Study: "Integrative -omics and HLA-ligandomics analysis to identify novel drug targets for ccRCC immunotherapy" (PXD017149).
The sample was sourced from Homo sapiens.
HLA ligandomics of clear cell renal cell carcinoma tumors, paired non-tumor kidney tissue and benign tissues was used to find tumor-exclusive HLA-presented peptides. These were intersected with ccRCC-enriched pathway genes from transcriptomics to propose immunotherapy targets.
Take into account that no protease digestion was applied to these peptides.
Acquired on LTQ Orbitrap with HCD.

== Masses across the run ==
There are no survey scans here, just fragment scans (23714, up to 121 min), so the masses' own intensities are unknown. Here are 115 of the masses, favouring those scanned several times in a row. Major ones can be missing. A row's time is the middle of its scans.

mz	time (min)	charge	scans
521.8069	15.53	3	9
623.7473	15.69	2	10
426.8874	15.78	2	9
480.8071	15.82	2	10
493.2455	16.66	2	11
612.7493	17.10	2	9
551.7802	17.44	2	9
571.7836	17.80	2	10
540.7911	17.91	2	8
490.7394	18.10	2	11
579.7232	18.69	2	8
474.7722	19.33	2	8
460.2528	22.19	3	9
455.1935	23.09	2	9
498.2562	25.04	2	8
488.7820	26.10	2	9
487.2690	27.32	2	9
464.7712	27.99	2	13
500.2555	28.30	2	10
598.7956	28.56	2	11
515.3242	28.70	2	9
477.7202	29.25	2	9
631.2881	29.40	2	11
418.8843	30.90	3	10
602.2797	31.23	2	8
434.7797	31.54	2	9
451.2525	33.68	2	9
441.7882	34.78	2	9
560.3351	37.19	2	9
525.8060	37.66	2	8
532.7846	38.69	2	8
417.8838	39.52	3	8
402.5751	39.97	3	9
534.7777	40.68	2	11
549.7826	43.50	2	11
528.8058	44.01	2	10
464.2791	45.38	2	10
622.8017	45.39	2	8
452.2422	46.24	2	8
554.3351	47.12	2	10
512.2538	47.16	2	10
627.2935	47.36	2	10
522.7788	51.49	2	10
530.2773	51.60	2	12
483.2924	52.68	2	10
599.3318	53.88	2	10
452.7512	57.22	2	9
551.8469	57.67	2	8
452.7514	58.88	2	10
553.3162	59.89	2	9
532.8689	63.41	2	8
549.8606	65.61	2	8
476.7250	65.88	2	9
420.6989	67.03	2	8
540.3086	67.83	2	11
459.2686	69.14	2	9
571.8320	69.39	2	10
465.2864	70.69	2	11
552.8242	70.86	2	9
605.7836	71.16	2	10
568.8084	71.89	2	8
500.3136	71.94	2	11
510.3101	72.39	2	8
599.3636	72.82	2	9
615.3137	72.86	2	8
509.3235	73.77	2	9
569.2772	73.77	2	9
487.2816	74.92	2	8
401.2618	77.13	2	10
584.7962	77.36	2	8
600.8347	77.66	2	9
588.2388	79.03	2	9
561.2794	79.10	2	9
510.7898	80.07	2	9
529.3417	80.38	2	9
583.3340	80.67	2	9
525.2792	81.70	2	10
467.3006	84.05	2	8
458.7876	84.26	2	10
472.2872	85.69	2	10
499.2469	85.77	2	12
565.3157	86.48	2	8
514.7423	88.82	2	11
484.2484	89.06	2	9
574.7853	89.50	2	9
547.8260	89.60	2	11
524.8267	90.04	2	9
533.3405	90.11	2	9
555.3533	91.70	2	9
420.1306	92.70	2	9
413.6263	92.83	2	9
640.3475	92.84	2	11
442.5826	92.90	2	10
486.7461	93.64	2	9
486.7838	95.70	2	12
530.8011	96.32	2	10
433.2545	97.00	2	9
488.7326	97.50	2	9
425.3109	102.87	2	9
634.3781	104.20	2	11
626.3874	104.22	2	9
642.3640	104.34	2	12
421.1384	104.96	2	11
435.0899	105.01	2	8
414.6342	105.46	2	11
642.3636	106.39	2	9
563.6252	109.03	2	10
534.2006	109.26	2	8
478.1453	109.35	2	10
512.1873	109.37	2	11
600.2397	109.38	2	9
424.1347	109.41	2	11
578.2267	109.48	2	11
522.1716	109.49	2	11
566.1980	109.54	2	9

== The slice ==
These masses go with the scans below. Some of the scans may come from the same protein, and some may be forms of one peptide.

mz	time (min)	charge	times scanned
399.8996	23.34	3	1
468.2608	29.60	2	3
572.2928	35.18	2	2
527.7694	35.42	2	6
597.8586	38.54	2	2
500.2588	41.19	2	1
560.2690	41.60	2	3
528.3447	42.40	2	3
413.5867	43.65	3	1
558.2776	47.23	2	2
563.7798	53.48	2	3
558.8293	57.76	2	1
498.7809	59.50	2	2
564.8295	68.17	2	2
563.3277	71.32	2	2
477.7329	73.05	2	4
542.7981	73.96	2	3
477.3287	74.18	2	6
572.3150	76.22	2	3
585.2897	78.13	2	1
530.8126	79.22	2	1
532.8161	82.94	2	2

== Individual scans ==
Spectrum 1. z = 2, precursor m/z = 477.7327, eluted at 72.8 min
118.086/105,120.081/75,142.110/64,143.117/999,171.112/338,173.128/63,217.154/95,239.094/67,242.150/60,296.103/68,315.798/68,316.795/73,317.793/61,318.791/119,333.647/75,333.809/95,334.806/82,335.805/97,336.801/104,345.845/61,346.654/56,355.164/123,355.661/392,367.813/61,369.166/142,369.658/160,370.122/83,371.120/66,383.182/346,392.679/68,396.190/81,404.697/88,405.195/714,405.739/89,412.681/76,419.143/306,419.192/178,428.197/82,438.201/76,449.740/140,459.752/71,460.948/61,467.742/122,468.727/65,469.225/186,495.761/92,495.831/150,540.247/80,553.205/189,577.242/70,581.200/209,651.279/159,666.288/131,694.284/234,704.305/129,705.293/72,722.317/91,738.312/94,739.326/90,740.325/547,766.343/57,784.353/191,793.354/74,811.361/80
Identified fragments:
118.086	y1
217.154	y2
784.353	y7
171.112	b2
651.279	b6
738.312	b7
766.343	y7-H2O
143.117	a2
468.727	precursor-H2O++
469.225	precursor-NH3++
First choice: GLYCDVSVV
Reliability: fairly confident, 95%
From: Nucleus accumbens-associated protein 1 (NACC1, Q96RE7)

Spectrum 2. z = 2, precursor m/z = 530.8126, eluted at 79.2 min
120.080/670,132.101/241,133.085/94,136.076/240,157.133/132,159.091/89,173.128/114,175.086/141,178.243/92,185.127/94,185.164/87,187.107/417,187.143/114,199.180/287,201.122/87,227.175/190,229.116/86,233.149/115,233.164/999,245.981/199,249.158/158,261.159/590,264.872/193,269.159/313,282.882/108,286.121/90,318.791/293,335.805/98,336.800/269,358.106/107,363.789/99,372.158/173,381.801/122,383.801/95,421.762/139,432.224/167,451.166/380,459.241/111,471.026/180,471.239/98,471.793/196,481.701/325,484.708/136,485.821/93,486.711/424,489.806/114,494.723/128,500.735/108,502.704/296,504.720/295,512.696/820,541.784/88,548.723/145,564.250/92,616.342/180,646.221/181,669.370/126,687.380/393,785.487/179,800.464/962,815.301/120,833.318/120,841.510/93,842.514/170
Identified fragments:
132.101	y1
269.159	y2
432.224	y3
616.342	y5
687.380	y6
800.464	y7
261.159	b2
233.164	a2
120.080	immonium F
136.076	immonium Y
First choice: FILAAIYHL
Reliability: confident, 99%
From: Unconventional myosin-XVIIIa (MYO18A, Q92614)

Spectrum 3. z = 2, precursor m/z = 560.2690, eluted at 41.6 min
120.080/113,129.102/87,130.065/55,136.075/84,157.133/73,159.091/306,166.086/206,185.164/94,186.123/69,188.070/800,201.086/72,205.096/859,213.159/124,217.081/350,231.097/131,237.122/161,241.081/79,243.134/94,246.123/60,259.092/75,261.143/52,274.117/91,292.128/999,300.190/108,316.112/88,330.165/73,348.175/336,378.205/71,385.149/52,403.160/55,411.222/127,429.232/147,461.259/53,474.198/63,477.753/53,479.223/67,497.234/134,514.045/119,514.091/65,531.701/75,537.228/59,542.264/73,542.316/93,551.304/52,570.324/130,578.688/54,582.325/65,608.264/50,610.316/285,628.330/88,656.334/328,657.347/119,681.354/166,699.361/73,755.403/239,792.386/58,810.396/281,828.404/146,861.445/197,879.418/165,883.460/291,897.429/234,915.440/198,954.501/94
Identified fragments:
205.096	y1
292.128	y2
861.445	y8
259.092	b2
316.112	b3
628.330	b6
699.361	b7
828.404	b8
915.440	b9
274.117	y2-H2O
403.160	y3-H2O
474.198	y4-H2O
241.081	b2-H2O
497.234	b5-H2O
610.316	b6-H2O
681.354	b7-H2O
810.396	b8-H2O
897.429	b9-H2O
231.097	a2
186.123	GK internal
201.086	AE internal
217.081	ES internal
159.091	immonium W
First choice: EEGKALAESW
Reliability: confident, 99%
From: GTP-binding protein Rheb (RHEB, Q15382)

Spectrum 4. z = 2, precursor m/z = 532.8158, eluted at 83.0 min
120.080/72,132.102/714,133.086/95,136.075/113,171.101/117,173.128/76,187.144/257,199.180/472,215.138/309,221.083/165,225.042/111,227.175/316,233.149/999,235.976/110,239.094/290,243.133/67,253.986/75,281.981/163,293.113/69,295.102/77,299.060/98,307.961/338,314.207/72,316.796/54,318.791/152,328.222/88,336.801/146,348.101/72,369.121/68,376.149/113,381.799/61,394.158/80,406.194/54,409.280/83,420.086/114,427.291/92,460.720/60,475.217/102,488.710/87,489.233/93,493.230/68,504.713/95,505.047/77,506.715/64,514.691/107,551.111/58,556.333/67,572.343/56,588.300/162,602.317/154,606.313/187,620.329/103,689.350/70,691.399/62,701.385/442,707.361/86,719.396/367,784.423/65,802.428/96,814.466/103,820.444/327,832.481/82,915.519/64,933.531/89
Identified fragments:
132.102	y1
233.149	y2
227.175	b2
620.329	b5
719.396	b6
832.481	b7
933.531	b8
215.138	y2-H2O
328.222	y3-H2O
427.291	y4-H2O
820.444	y7-H2O
602.317	b5-H2O
701.385	b6-H2O
814.466	b7-H2O
915.519	b8-H2O
199.180	a2
691.399	a6
293.113	YE internal
314.207	TVL internal
376.149	YET-H2O internal
394.158	YET internal
406.194	LYE internal
493.230	YETV internal
136.075	immonium Y
First choice: ILYETVLTI
Reliability: confident, 99%
From: AP-1 complex subunit gamma-1 (AP1G1, O43747)

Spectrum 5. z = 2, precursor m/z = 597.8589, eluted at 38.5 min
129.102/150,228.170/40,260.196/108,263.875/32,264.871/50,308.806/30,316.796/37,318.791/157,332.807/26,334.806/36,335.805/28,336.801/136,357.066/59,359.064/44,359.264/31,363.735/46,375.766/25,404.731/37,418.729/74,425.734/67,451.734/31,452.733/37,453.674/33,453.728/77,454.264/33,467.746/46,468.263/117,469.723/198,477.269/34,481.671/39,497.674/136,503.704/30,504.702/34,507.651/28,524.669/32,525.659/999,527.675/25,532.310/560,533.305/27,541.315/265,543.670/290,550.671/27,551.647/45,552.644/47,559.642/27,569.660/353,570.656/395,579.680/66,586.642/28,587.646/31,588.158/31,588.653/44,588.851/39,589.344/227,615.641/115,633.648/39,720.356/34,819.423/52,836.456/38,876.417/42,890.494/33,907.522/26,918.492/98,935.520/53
Identified fragments:
260.196	y2
359.264	y3
836.456	b6
418.729	b6++
935.520	b7
468.263	b7++
532.310	b8++
720.356	b5-NH3
819.423	b6-NH3
918.492	b7-NH3
907.522	a7
588.851	precursor-H2O++
589.344	precursor-NH3++
First choice: RRFNYVVKL
Reliability: fairly confident, 85%
From: F-box only protein 25 (FBXO25, Q8TCJ0)

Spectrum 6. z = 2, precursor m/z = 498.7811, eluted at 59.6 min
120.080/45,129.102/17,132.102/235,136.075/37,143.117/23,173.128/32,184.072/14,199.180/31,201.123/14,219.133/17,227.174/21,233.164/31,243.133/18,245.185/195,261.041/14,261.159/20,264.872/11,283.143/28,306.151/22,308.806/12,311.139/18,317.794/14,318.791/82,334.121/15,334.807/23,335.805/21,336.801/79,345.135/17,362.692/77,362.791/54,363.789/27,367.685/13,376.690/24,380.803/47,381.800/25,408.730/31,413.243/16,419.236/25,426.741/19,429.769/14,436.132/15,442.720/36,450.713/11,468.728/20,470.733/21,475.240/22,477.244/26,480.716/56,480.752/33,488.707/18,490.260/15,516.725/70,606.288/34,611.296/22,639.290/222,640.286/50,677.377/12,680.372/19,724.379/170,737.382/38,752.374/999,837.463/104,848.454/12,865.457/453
Identified fragments:
132.102	y1
245.185	y2
639.290	b5
752.374	b6
376.690	b6++
865.457	b7
227.174	y2-H2O
367.685	b6-H2O++
611.296	a5
724.379	a6
837.463	a7
136.075	immonium Y
First choice: MRTSYLLL
Reliability: leaning, 70%
From: Beta-defensin 1 (DEFB1, P60022), if the peptide is right

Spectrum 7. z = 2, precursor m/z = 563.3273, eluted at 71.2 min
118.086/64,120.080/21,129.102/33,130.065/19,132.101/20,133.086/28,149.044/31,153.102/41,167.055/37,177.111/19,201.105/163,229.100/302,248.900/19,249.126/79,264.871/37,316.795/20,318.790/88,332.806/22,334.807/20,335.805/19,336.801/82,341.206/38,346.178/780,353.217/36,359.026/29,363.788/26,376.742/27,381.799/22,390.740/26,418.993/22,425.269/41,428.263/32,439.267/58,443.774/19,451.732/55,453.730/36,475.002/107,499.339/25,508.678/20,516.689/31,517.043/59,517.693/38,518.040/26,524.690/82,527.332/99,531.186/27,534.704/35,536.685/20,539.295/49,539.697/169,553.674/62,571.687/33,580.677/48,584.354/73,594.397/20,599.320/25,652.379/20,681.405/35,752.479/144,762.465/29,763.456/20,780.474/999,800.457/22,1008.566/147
Identified fragments:
118.086	y1
249.126	y2
346.178	y3
599.320	y6
428.263	b3
527.332	b4
584.354	b5
681.405	b6
341.206	b6++
780.474	b7
390.740	b7++
439.267	b8++
1008.566	b9
762.465	b7-H2O
499.339	a4
752.479	a7
201.105	PM-CO internal
229.100	PM internal
353.217	VGPV internal
First choice: KLWVGPVPMV
Reliability: confident, 99%
From: Cytochrome P450 4V2 (CYP4V2, Q6ZWL3)

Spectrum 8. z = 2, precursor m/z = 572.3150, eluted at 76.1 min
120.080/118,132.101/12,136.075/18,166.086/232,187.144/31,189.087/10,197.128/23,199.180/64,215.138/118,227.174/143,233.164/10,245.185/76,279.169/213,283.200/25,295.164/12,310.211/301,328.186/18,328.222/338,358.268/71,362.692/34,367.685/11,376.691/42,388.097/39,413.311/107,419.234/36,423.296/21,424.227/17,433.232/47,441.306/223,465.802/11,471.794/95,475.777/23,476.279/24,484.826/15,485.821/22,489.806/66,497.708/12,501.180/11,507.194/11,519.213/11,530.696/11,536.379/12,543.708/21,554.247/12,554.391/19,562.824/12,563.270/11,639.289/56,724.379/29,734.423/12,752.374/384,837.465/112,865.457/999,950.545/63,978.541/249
Identified fragments:
166.086	y1
279.169	y2
639.289	b5
752.374	b6
376.691	b6++
865.457	b7
433.232	b7++
978.541	b8
367.685	b6-H2O++
424.227	b7-H2O++
724.379	a6
837.465	a7
950.545	a8
189.087	TS internal
199.180	LL-CO internal
227.174	LL internal
120.080	immonium F
136.075	immonium Y
First choice: MRTSYLLLF
Reliability: leaning, 80%
Competing matches: M(+15.99)TRFSLIIF [doubtful, 15%]
From: Beta-defensin 1 (DEFB1, P60022), if the peptide is right

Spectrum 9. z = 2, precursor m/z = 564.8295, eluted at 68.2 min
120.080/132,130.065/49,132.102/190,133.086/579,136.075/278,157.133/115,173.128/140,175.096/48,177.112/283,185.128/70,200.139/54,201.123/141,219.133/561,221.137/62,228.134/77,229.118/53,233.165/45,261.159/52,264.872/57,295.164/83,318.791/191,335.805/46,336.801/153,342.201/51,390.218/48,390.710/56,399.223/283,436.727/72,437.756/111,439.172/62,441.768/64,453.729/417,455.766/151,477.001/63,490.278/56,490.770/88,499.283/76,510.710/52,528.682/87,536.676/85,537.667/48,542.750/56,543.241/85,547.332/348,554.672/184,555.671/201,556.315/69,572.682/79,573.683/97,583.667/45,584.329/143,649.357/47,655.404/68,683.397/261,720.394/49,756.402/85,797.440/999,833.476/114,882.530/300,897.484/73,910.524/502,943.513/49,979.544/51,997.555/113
Identified fragments:
132.102	y1
219.133	y2
584.329	b4
683.397	b5
342.201	b5++
797.440	b6
399.223	b6++
910.524	b7
455.766	b7++
997.555	b8
499.283	b8++
201.123	y2-H2O
390.218	b6-H2O++
390.710	b6-NH3++
979.544	b8-H2O
490.278	b8-H2O++
490.770	b8-NH3++
655.404	a5
882.530	a7
556.315	precursor-NH3++
200.139	NI-CO internal
228.134	NI internal
First choice: QRIWVNISL
Reliability: confident, 98%
From: Disabled homolog 2 (DAB2, P98082)

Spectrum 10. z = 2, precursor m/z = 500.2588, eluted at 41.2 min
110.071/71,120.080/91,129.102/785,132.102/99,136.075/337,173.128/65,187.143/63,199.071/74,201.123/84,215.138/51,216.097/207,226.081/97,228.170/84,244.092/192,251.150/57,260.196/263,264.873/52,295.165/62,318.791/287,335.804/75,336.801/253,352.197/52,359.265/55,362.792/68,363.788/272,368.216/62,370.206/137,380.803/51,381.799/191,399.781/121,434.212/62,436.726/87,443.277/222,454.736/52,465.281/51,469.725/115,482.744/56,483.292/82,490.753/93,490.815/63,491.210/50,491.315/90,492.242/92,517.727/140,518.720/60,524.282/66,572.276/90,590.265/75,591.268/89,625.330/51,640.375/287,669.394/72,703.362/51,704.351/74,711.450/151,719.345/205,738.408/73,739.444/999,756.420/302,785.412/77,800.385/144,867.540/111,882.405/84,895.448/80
Identified fragments:
132.102	y1
370.206	y3
483.292	y4
669.394	y6
756.420	y7
244.092	b2
215.138	y2-H2O
352.197	y3-H2O
465.281	y4-H2O
738.408	y7-H2O
226.081	b2-H2O
216.097	a2
110.071	immonium H
First choice: NESSVLHTL
Reliability: confident, 99%
From: Unconventional myosin-XVIIIa (MYO18A, Q92614)

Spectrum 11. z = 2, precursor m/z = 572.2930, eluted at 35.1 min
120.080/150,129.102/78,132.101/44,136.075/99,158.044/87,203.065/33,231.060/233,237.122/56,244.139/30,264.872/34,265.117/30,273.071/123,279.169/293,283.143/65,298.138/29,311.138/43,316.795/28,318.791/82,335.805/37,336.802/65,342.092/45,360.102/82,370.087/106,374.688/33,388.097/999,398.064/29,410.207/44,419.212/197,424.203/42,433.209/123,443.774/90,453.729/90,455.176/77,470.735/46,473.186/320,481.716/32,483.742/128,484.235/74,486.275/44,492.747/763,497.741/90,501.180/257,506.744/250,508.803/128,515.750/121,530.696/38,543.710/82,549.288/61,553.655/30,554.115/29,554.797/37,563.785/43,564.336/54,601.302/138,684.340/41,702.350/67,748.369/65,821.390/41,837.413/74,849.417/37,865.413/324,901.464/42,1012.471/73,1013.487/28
Identified fragments:
132.101	y1
279.169	y2
244.139	b2
486.275	b4
601.302	b5
702.350	b6
865.413	b7
433.209	b7++
1012.471	b8
506.744	b8++
684.340	b6-H2O
424.203	b7-H2O++
497.741	b8-H2O++
837.413	a7
120.080	immonium F
136.075	immonium Y
First choice: SRNKDTYFL
Reliability: confident, 99%
From: Nuclear protein localization protein 4 homolog (NPLOC4, Q8TAT6)

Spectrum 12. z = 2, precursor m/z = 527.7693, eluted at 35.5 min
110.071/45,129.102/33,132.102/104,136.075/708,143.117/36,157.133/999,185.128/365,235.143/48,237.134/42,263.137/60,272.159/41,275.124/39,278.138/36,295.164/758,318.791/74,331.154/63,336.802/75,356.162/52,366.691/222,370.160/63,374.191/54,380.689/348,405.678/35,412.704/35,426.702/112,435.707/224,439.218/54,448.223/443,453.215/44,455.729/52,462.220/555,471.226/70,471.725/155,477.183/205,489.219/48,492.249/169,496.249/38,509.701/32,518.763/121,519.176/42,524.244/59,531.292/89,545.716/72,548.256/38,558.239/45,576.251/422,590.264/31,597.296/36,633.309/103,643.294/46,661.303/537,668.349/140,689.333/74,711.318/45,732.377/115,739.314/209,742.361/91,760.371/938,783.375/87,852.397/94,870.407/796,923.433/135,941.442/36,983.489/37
Identified fragments:
132.102	y1
295.164	y2
531.292	y4
668.349	y5
783.375	y6
870.407	y7
435.707	y7++
983.489	y8
492.249	y8++
185.128	b2
272.159	b3
524.244	b5
661.303	b6
331.154	b6++
760.371	b7
380.689	b7++
923.433	b8
462.220	b8++
852.397	y7-H2O
426.702	y7-H2O++
643.294	b6-H2O
742.361	b7-H2O
453.215	b8-H2O++
157.133	a2
496.249	a5
633.309	a6
732.377	a7
518.763	precursor-H2O++
235.143	VY-CO internal
237.134	HV internal
263.137	VY internal
275.124	HH internal
374.191	HHV internal
477.183	SDHH internal
489.219	DHHV internal
110.071	immonium H
136.075	immonium Y
First choice: ALSDHHVYL
Reliability: confident, 99%
From: Fructose-bisphosphate aldolase C (ALDOC, P09972)

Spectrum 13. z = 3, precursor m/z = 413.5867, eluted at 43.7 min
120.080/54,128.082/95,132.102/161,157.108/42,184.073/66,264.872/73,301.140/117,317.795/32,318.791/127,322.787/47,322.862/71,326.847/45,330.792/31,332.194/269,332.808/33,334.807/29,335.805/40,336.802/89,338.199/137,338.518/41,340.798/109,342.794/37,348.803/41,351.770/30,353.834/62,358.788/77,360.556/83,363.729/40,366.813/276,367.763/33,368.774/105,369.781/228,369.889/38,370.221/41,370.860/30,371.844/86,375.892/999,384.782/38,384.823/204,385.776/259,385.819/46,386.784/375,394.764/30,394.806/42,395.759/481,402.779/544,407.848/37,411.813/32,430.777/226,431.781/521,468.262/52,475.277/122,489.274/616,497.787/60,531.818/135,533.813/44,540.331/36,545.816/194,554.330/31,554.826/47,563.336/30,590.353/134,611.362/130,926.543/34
Identified fragments:
132.102	y1
926.543	y7
157.108	b2++
497.787	b7++
554.330	b8++
489.274	b7-NH3++
545.816	b8-NH3++
First choice: RRWLRPELL
Reliability: fairly confident, 85%
From: Zinc finger protein 394 (ZNF394, Q53GI3)

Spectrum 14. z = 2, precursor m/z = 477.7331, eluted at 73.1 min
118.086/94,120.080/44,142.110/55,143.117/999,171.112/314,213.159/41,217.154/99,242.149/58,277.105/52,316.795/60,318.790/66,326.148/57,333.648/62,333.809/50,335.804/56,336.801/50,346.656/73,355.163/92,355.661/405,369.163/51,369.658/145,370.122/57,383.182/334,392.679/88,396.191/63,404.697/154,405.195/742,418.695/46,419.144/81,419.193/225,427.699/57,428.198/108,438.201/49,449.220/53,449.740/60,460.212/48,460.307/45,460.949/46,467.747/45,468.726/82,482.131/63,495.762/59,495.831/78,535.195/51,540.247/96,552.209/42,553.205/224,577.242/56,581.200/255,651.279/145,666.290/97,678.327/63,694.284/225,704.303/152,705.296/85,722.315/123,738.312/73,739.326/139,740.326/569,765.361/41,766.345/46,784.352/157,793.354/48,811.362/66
Same precursor as scan 1 and at about the same time. The peaks in common include that scan's b2, b6, b7, y1, y2 and y7.
Identified fragments:
118.086	y1
217.154	y2
784.352	y7
171.112	b2
552.209	b5
651.279	b6
738.312	b7
766.345	y7-H2O
143.117	a2
468.726	precursor-H2O++
First choice: GLYCDVSVV
Reliability: confident, 99%
From: Nucleus accumbens-associated protein 1 (NACC1, Q96RE7)

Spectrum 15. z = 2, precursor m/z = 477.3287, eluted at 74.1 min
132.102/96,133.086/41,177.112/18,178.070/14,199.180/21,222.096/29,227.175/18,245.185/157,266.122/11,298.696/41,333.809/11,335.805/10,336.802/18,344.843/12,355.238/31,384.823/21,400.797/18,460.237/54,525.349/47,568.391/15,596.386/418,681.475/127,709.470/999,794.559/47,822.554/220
Identified fragments:
132.102	y1
245.185	y2
525.349	b5
596.386	b6
298.696	b6++
709.470	b7
355.238	b7++
822.554	b8
227.175	y2-H2O
568.391	a6
681.475	a7
794.559	a8
First choice: GVRVIAIII
Reliability: tentative, 45%
Competing matches: RLLAAALLL [tentative, 40%]

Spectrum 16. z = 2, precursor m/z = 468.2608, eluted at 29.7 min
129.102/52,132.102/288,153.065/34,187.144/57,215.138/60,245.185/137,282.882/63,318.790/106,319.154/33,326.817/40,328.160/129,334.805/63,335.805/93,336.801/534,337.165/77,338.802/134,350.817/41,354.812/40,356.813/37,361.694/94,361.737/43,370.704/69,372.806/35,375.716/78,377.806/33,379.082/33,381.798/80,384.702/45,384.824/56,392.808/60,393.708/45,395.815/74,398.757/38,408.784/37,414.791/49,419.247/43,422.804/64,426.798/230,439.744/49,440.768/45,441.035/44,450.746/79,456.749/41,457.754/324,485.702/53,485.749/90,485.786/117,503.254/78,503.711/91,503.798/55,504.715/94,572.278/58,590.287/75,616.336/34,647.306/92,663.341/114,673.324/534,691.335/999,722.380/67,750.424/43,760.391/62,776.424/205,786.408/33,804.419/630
Identified fragments:
132.102	y1
245.185	y2
439.744	y8++
503.254	b5
590.287	b6
691.335	b7
804.419	b8
572.278	b6-H2O
673.324	b7-H2O
337.165	b7-H2O++
786.408	b8-H2O
393.708	b8-H2O++
663.341	a7
776.424	a8
187.144	TL-CO internal
215.138	TL internal
First choice: GRTSTSTLL
Reliability: confident, 99%
From: Ubiquitin-associated protein 2-like (UBAP2L, Q14157)

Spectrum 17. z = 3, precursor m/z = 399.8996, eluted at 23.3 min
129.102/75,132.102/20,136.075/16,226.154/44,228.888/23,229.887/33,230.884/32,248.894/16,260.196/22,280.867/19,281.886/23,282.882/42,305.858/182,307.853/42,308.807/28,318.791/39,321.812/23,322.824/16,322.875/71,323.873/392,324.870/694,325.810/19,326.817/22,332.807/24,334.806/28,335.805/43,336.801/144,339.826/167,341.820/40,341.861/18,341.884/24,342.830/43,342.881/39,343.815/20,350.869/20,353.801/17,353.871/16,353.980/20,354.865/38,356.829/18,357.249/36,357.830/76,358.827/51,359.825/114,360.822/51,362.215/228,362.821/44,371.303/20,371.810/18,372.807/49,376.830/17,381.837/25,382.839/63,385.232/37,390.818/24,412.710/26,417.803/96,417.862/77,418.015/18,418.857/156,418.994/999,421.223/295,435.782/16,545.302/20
Identified fragments:
132.102	y1
260.196	y2
357.249	y3
421.223	b6++
412.710	b6-NH3++
136.075	immonium Y
First choice: RRHLYDPKL
Reliability: leaning, 75%
From: Calponin-1 (CNN1, P51911), if the peptide is right

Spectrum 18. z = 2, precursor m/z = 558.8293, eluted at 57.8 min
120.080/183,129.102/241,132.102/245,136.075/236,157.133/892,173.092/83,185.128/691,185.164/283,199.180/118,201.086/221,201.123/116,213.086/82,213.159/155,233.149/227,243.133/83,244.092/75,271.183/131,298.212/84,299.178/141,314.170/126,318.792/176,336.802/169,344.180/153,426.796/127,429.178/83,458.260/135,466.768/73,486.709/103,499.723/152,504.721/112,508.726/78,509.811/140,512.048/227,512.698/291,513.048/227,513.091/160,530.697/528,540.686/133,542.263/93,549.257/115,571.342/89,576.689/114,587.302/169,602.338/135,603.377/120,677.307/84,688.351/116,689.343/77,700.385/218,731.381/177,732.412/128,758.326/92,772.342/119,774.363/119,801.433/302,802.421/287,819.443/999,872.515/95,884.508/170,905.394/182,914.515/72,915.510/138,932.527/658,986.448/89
Identified fragments:
132.102	y1
233.149	y2
732.412	y6
819.443	y7
932.527	y8
466.768	y8++
185.128	b2
298.212	b3
884.508	b8
344.180	y3-H2O
801.433	y7-H2O
802.421	y7-NH3
914.515	y8-H2O
157.133	a2
201.123	IS internal
243.133	LE internal
458.260	ISEK internal
First choice: ALISEKLETL
Reliability: confident, 99%
From: DnaJ homolog subfamily C member 10 (DNAJC10, Q8IXB1)

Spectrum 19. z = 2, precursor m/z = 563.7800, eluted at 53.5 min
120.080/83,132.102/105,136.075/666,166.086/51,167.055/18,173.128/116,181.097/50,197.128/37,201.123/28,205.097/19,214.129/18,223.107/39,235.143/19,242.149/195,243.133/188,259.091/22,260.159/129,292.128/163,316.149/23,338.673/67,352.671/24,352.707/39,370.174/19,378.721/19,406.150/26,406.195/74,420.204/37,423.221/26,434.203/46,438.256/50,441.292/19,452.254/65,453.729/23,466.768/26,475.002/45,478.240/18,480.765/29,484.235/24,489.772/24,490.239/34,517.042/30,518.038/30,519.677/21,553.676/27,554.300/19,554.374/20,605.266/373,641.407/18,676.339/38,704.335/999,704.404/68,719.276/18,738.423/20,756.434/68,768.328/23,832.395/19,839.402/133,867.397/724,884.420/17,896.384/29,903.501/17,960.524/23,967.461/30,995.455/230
Identified fragments:
132.102	y1
260.159	y2
423.221	y3
214.129	b2
490.239	b4
605.266	b5
704.335	b6
352.671	b6++
867.397	b7
434.203	b7++
995.455	b8
242.149	y2-H2O
243.133	y2-NH3
406.195	y3-NH3
676.339	a6
839.402	a7
967.461	a8
292.128	YQ internal
120.080	immonium F
136.075	immonium Y
First choice: GRFEDVYQL
Reliability: confident, 99%
From: MAP kinase-interacting serine/threonine-protein kinase 2 (MKNK2, Q9HBH9)

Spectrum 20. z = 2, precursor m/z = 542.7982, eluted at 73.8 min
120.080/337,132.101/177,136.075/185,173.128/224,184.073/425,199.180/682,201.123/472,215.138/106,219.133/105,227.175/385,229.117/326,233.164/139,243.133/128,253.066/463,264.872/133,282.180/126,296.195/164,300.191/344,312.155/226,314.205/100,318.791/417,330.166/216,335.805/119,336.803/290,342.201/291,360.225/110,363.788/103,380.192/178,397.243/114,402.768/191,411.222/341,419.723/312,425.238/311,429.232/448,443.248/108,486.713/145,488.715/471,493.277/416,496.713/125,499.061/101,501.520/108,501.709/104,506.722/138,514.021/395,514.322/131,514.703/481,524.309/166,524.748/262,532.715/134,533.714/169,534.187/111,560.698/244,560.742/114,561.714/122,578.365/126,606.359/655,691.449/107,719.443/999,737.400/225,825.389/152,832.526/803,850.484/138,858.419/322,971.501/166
Identified fragments:
253.066	y2
858.419	y7
971.501	y8
227.175	b2
606.359	b5
719.443	b6
360.225	b6++
832.526	b7
199.180	a2
578.365	a5
691.449	a6
380.192	LEH internal
493.277	LLEH internal
First choice: ILLEHIIMC
Reliability: confident, 99%
From: MAU2 chromatid cohesion factor homolog (MAU2, Q9Y6X3)

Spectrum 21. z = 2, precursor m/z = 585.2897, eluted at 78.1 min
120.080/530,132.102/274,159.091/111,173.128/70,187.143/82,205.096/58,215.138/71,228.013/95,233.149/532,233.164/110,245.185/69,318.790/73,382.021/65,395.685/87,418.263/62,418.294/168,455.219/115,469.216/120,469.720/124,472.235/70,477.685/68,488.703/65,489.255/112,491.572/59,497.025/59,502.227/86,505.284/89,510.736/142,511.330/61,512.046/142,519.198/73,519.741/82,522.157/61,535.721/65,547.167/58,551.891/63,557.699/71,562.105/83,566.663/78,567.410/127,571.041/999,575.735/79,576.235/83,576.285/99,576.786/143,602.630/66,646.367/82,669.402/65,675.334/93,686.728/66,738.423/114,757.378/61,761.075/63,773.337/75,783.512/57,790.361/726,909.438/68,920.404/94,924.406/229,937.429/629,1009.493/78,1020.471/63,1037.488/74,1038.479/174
Identified fragments:
132.102	y1
233.149	y2
489.255	b4
675.334	b5
790.361	b6
395.685	b6++
937.429	b7
469.216	b7++
1038.479	b8
519.741	b8++
215.138	y2-H2O
773.337	b6-NH3
920.404	b7-NH3
1020.471	b8-H2O
510.736	b8-H2O++
909.438	a7
576.285	precursor-H2O++
205.096	GF internal
120.080	immonium F
159.091	immonium W
469.720	b7++ isotope
First choice: QRGFWDFTL
Reliability: confident, 99%
From: Biglycan (BGN, P21810)

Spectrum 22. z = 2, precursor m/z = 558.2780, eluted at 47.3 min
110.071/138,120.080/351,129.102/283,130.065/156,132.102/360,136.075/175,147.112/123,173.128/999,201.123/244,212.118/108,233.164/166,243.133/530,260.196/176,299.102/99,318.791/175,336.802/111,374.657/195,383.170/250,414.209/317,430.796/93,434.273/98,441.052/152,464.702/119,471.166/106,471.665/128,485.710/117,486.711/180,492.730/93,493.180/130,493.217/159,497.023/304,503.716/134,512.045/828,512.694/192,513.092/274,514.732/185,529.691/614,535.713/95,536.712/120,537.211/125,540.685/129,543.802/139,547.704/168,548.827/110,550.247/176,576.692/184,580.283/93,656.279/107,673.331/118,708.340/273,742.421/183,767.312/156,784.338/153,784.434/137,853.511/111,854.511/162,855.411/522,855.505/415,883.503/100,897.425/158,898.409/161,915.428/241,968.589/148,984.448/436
Identified fragments:
132.102	y1
673.331	y5
915.428	y7
201.123	b2
580.283	b5
708.340	b6
855.411	b7
984.448	b8
492.730	b8++
243.133	y2-H2O
897.425	y7-H2O
898.409	y7-NH3
173.128	a2
110.071	immonium H
120.080	immonium F
First choice: SLQNHQFEL
Reliability: confident, 99%
From: Golgin subfamily A member 1 (GOLGA1, Q92805)

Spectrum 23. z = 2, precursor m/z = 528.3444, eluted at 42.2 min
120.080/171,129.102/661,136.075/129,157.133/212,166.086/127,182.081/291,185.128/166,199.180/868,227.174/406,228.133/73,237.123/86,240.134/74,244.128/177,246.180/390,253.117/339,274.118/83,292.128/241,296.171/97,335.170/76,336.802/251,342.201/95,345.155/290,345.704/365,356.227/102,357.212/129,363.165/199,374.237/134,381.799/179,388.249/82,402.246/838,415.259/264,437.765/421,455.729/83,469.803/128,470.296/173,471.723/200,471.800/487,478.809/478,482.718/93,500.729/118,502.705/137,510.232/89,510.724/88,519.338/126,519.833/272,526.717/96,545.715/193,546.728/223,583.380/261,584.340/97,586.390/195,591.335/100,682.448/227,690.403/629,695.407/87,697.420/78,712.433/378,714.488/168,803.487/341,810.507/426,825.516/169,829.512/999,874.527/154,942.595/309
Identified fragments:
246.180	y2
374.237	y3
586.390	y5
714.488	y6
829.512	y7
415.259	y7++
942.595	y8
471.800	y8++
227.174	b2
342.201	b3
470.296	b4
583.380	b5
682.448	b6
810.507	b7
469.803	b8++
356.227	y3-H2O
357.212	y3-NH3
199.180	a2
519.338	precursor-H2O++
519.833	precursor-NH3++
First choice: ILDKIVQKV
Reliability: confident, 99%
From: F-box only protein 25 (FBXO25, Q8TCJ0)

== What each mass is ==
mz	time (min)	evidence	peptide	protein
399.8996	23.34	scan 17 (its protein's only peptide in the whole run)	RRHLYDPKL (uncertain)	CNN1, if the peptide is right (rests on one peptide)
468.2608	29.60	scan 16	GRTSTSTLL	UBAP2L
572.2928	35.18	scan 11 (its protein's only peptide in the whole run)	SRNKDTYFL	NPLOC4 (rests on one peptide)
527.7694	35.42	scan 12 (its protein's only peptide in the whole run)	ALSDHHVYL	ALDOC (rests on one peptide)
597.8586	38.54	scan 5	RRFNYVVKL	FBXO25
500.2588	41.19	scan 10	NESSVLHTL	MYO18A
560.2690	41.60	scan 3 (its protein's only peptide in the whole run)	EEGKALAESW	RHEB (rests on one peptide)
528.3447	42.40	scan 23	ILDKIVQKV	FBXO25
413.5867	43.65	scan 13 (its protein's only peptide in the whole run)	RRWLRPELL	ZNF394 (rests on one peptide)
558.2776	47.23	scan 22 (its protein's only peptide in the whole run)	SLQNHQFEL	GOLGA1 (rests on one peptide)
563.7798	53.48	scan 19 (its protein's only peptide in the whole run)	GRFEDVYQL	MKNK2 (rests on one peptide)
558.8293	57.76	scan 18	ALISEKLETL	DNAJC10
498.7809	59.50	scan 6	MRTSYLLL (uncertain)	DEFB1, if the peptide is right
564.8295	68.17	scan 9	QRIWVNISL	DAB2
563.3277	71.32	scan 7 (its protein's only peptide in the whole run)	KLWVGPVPMV	CYP4V2 (rests on one peptide)
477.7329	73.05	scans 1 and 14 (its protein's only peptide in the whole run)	GLYCDVSVV	NACC1 (rests on one peptide)
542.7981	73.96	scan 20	ILLEHIIMC	MAU2
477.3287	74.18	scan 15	GVRVIAIII (only a guess)	-
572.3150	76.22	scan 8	MRTSYLLLF (uncertain)	DEFB1, if the peptide is right
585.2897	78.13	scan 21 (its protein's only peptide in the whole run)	QRGFWDFTL	BGN (rests on one peptide)
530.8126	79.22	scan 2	FILAAIYHL	MYO18A
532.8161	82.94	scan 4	ILYETVLTI	AP1G1

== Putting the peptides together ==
- Scans 2 and 10: 2 peptides of Unconventional myosin-XVIIIa (MYO18A, Q92614). These scans cover residues 417-425 and 664-672 of its 2054 residues.
- Scans 5 and 23: 2 peptides of F-box only protein 25 (FBXO25, Q8TCJ0). These scans cover residues 120-128 and 151-159 of its 367 residues.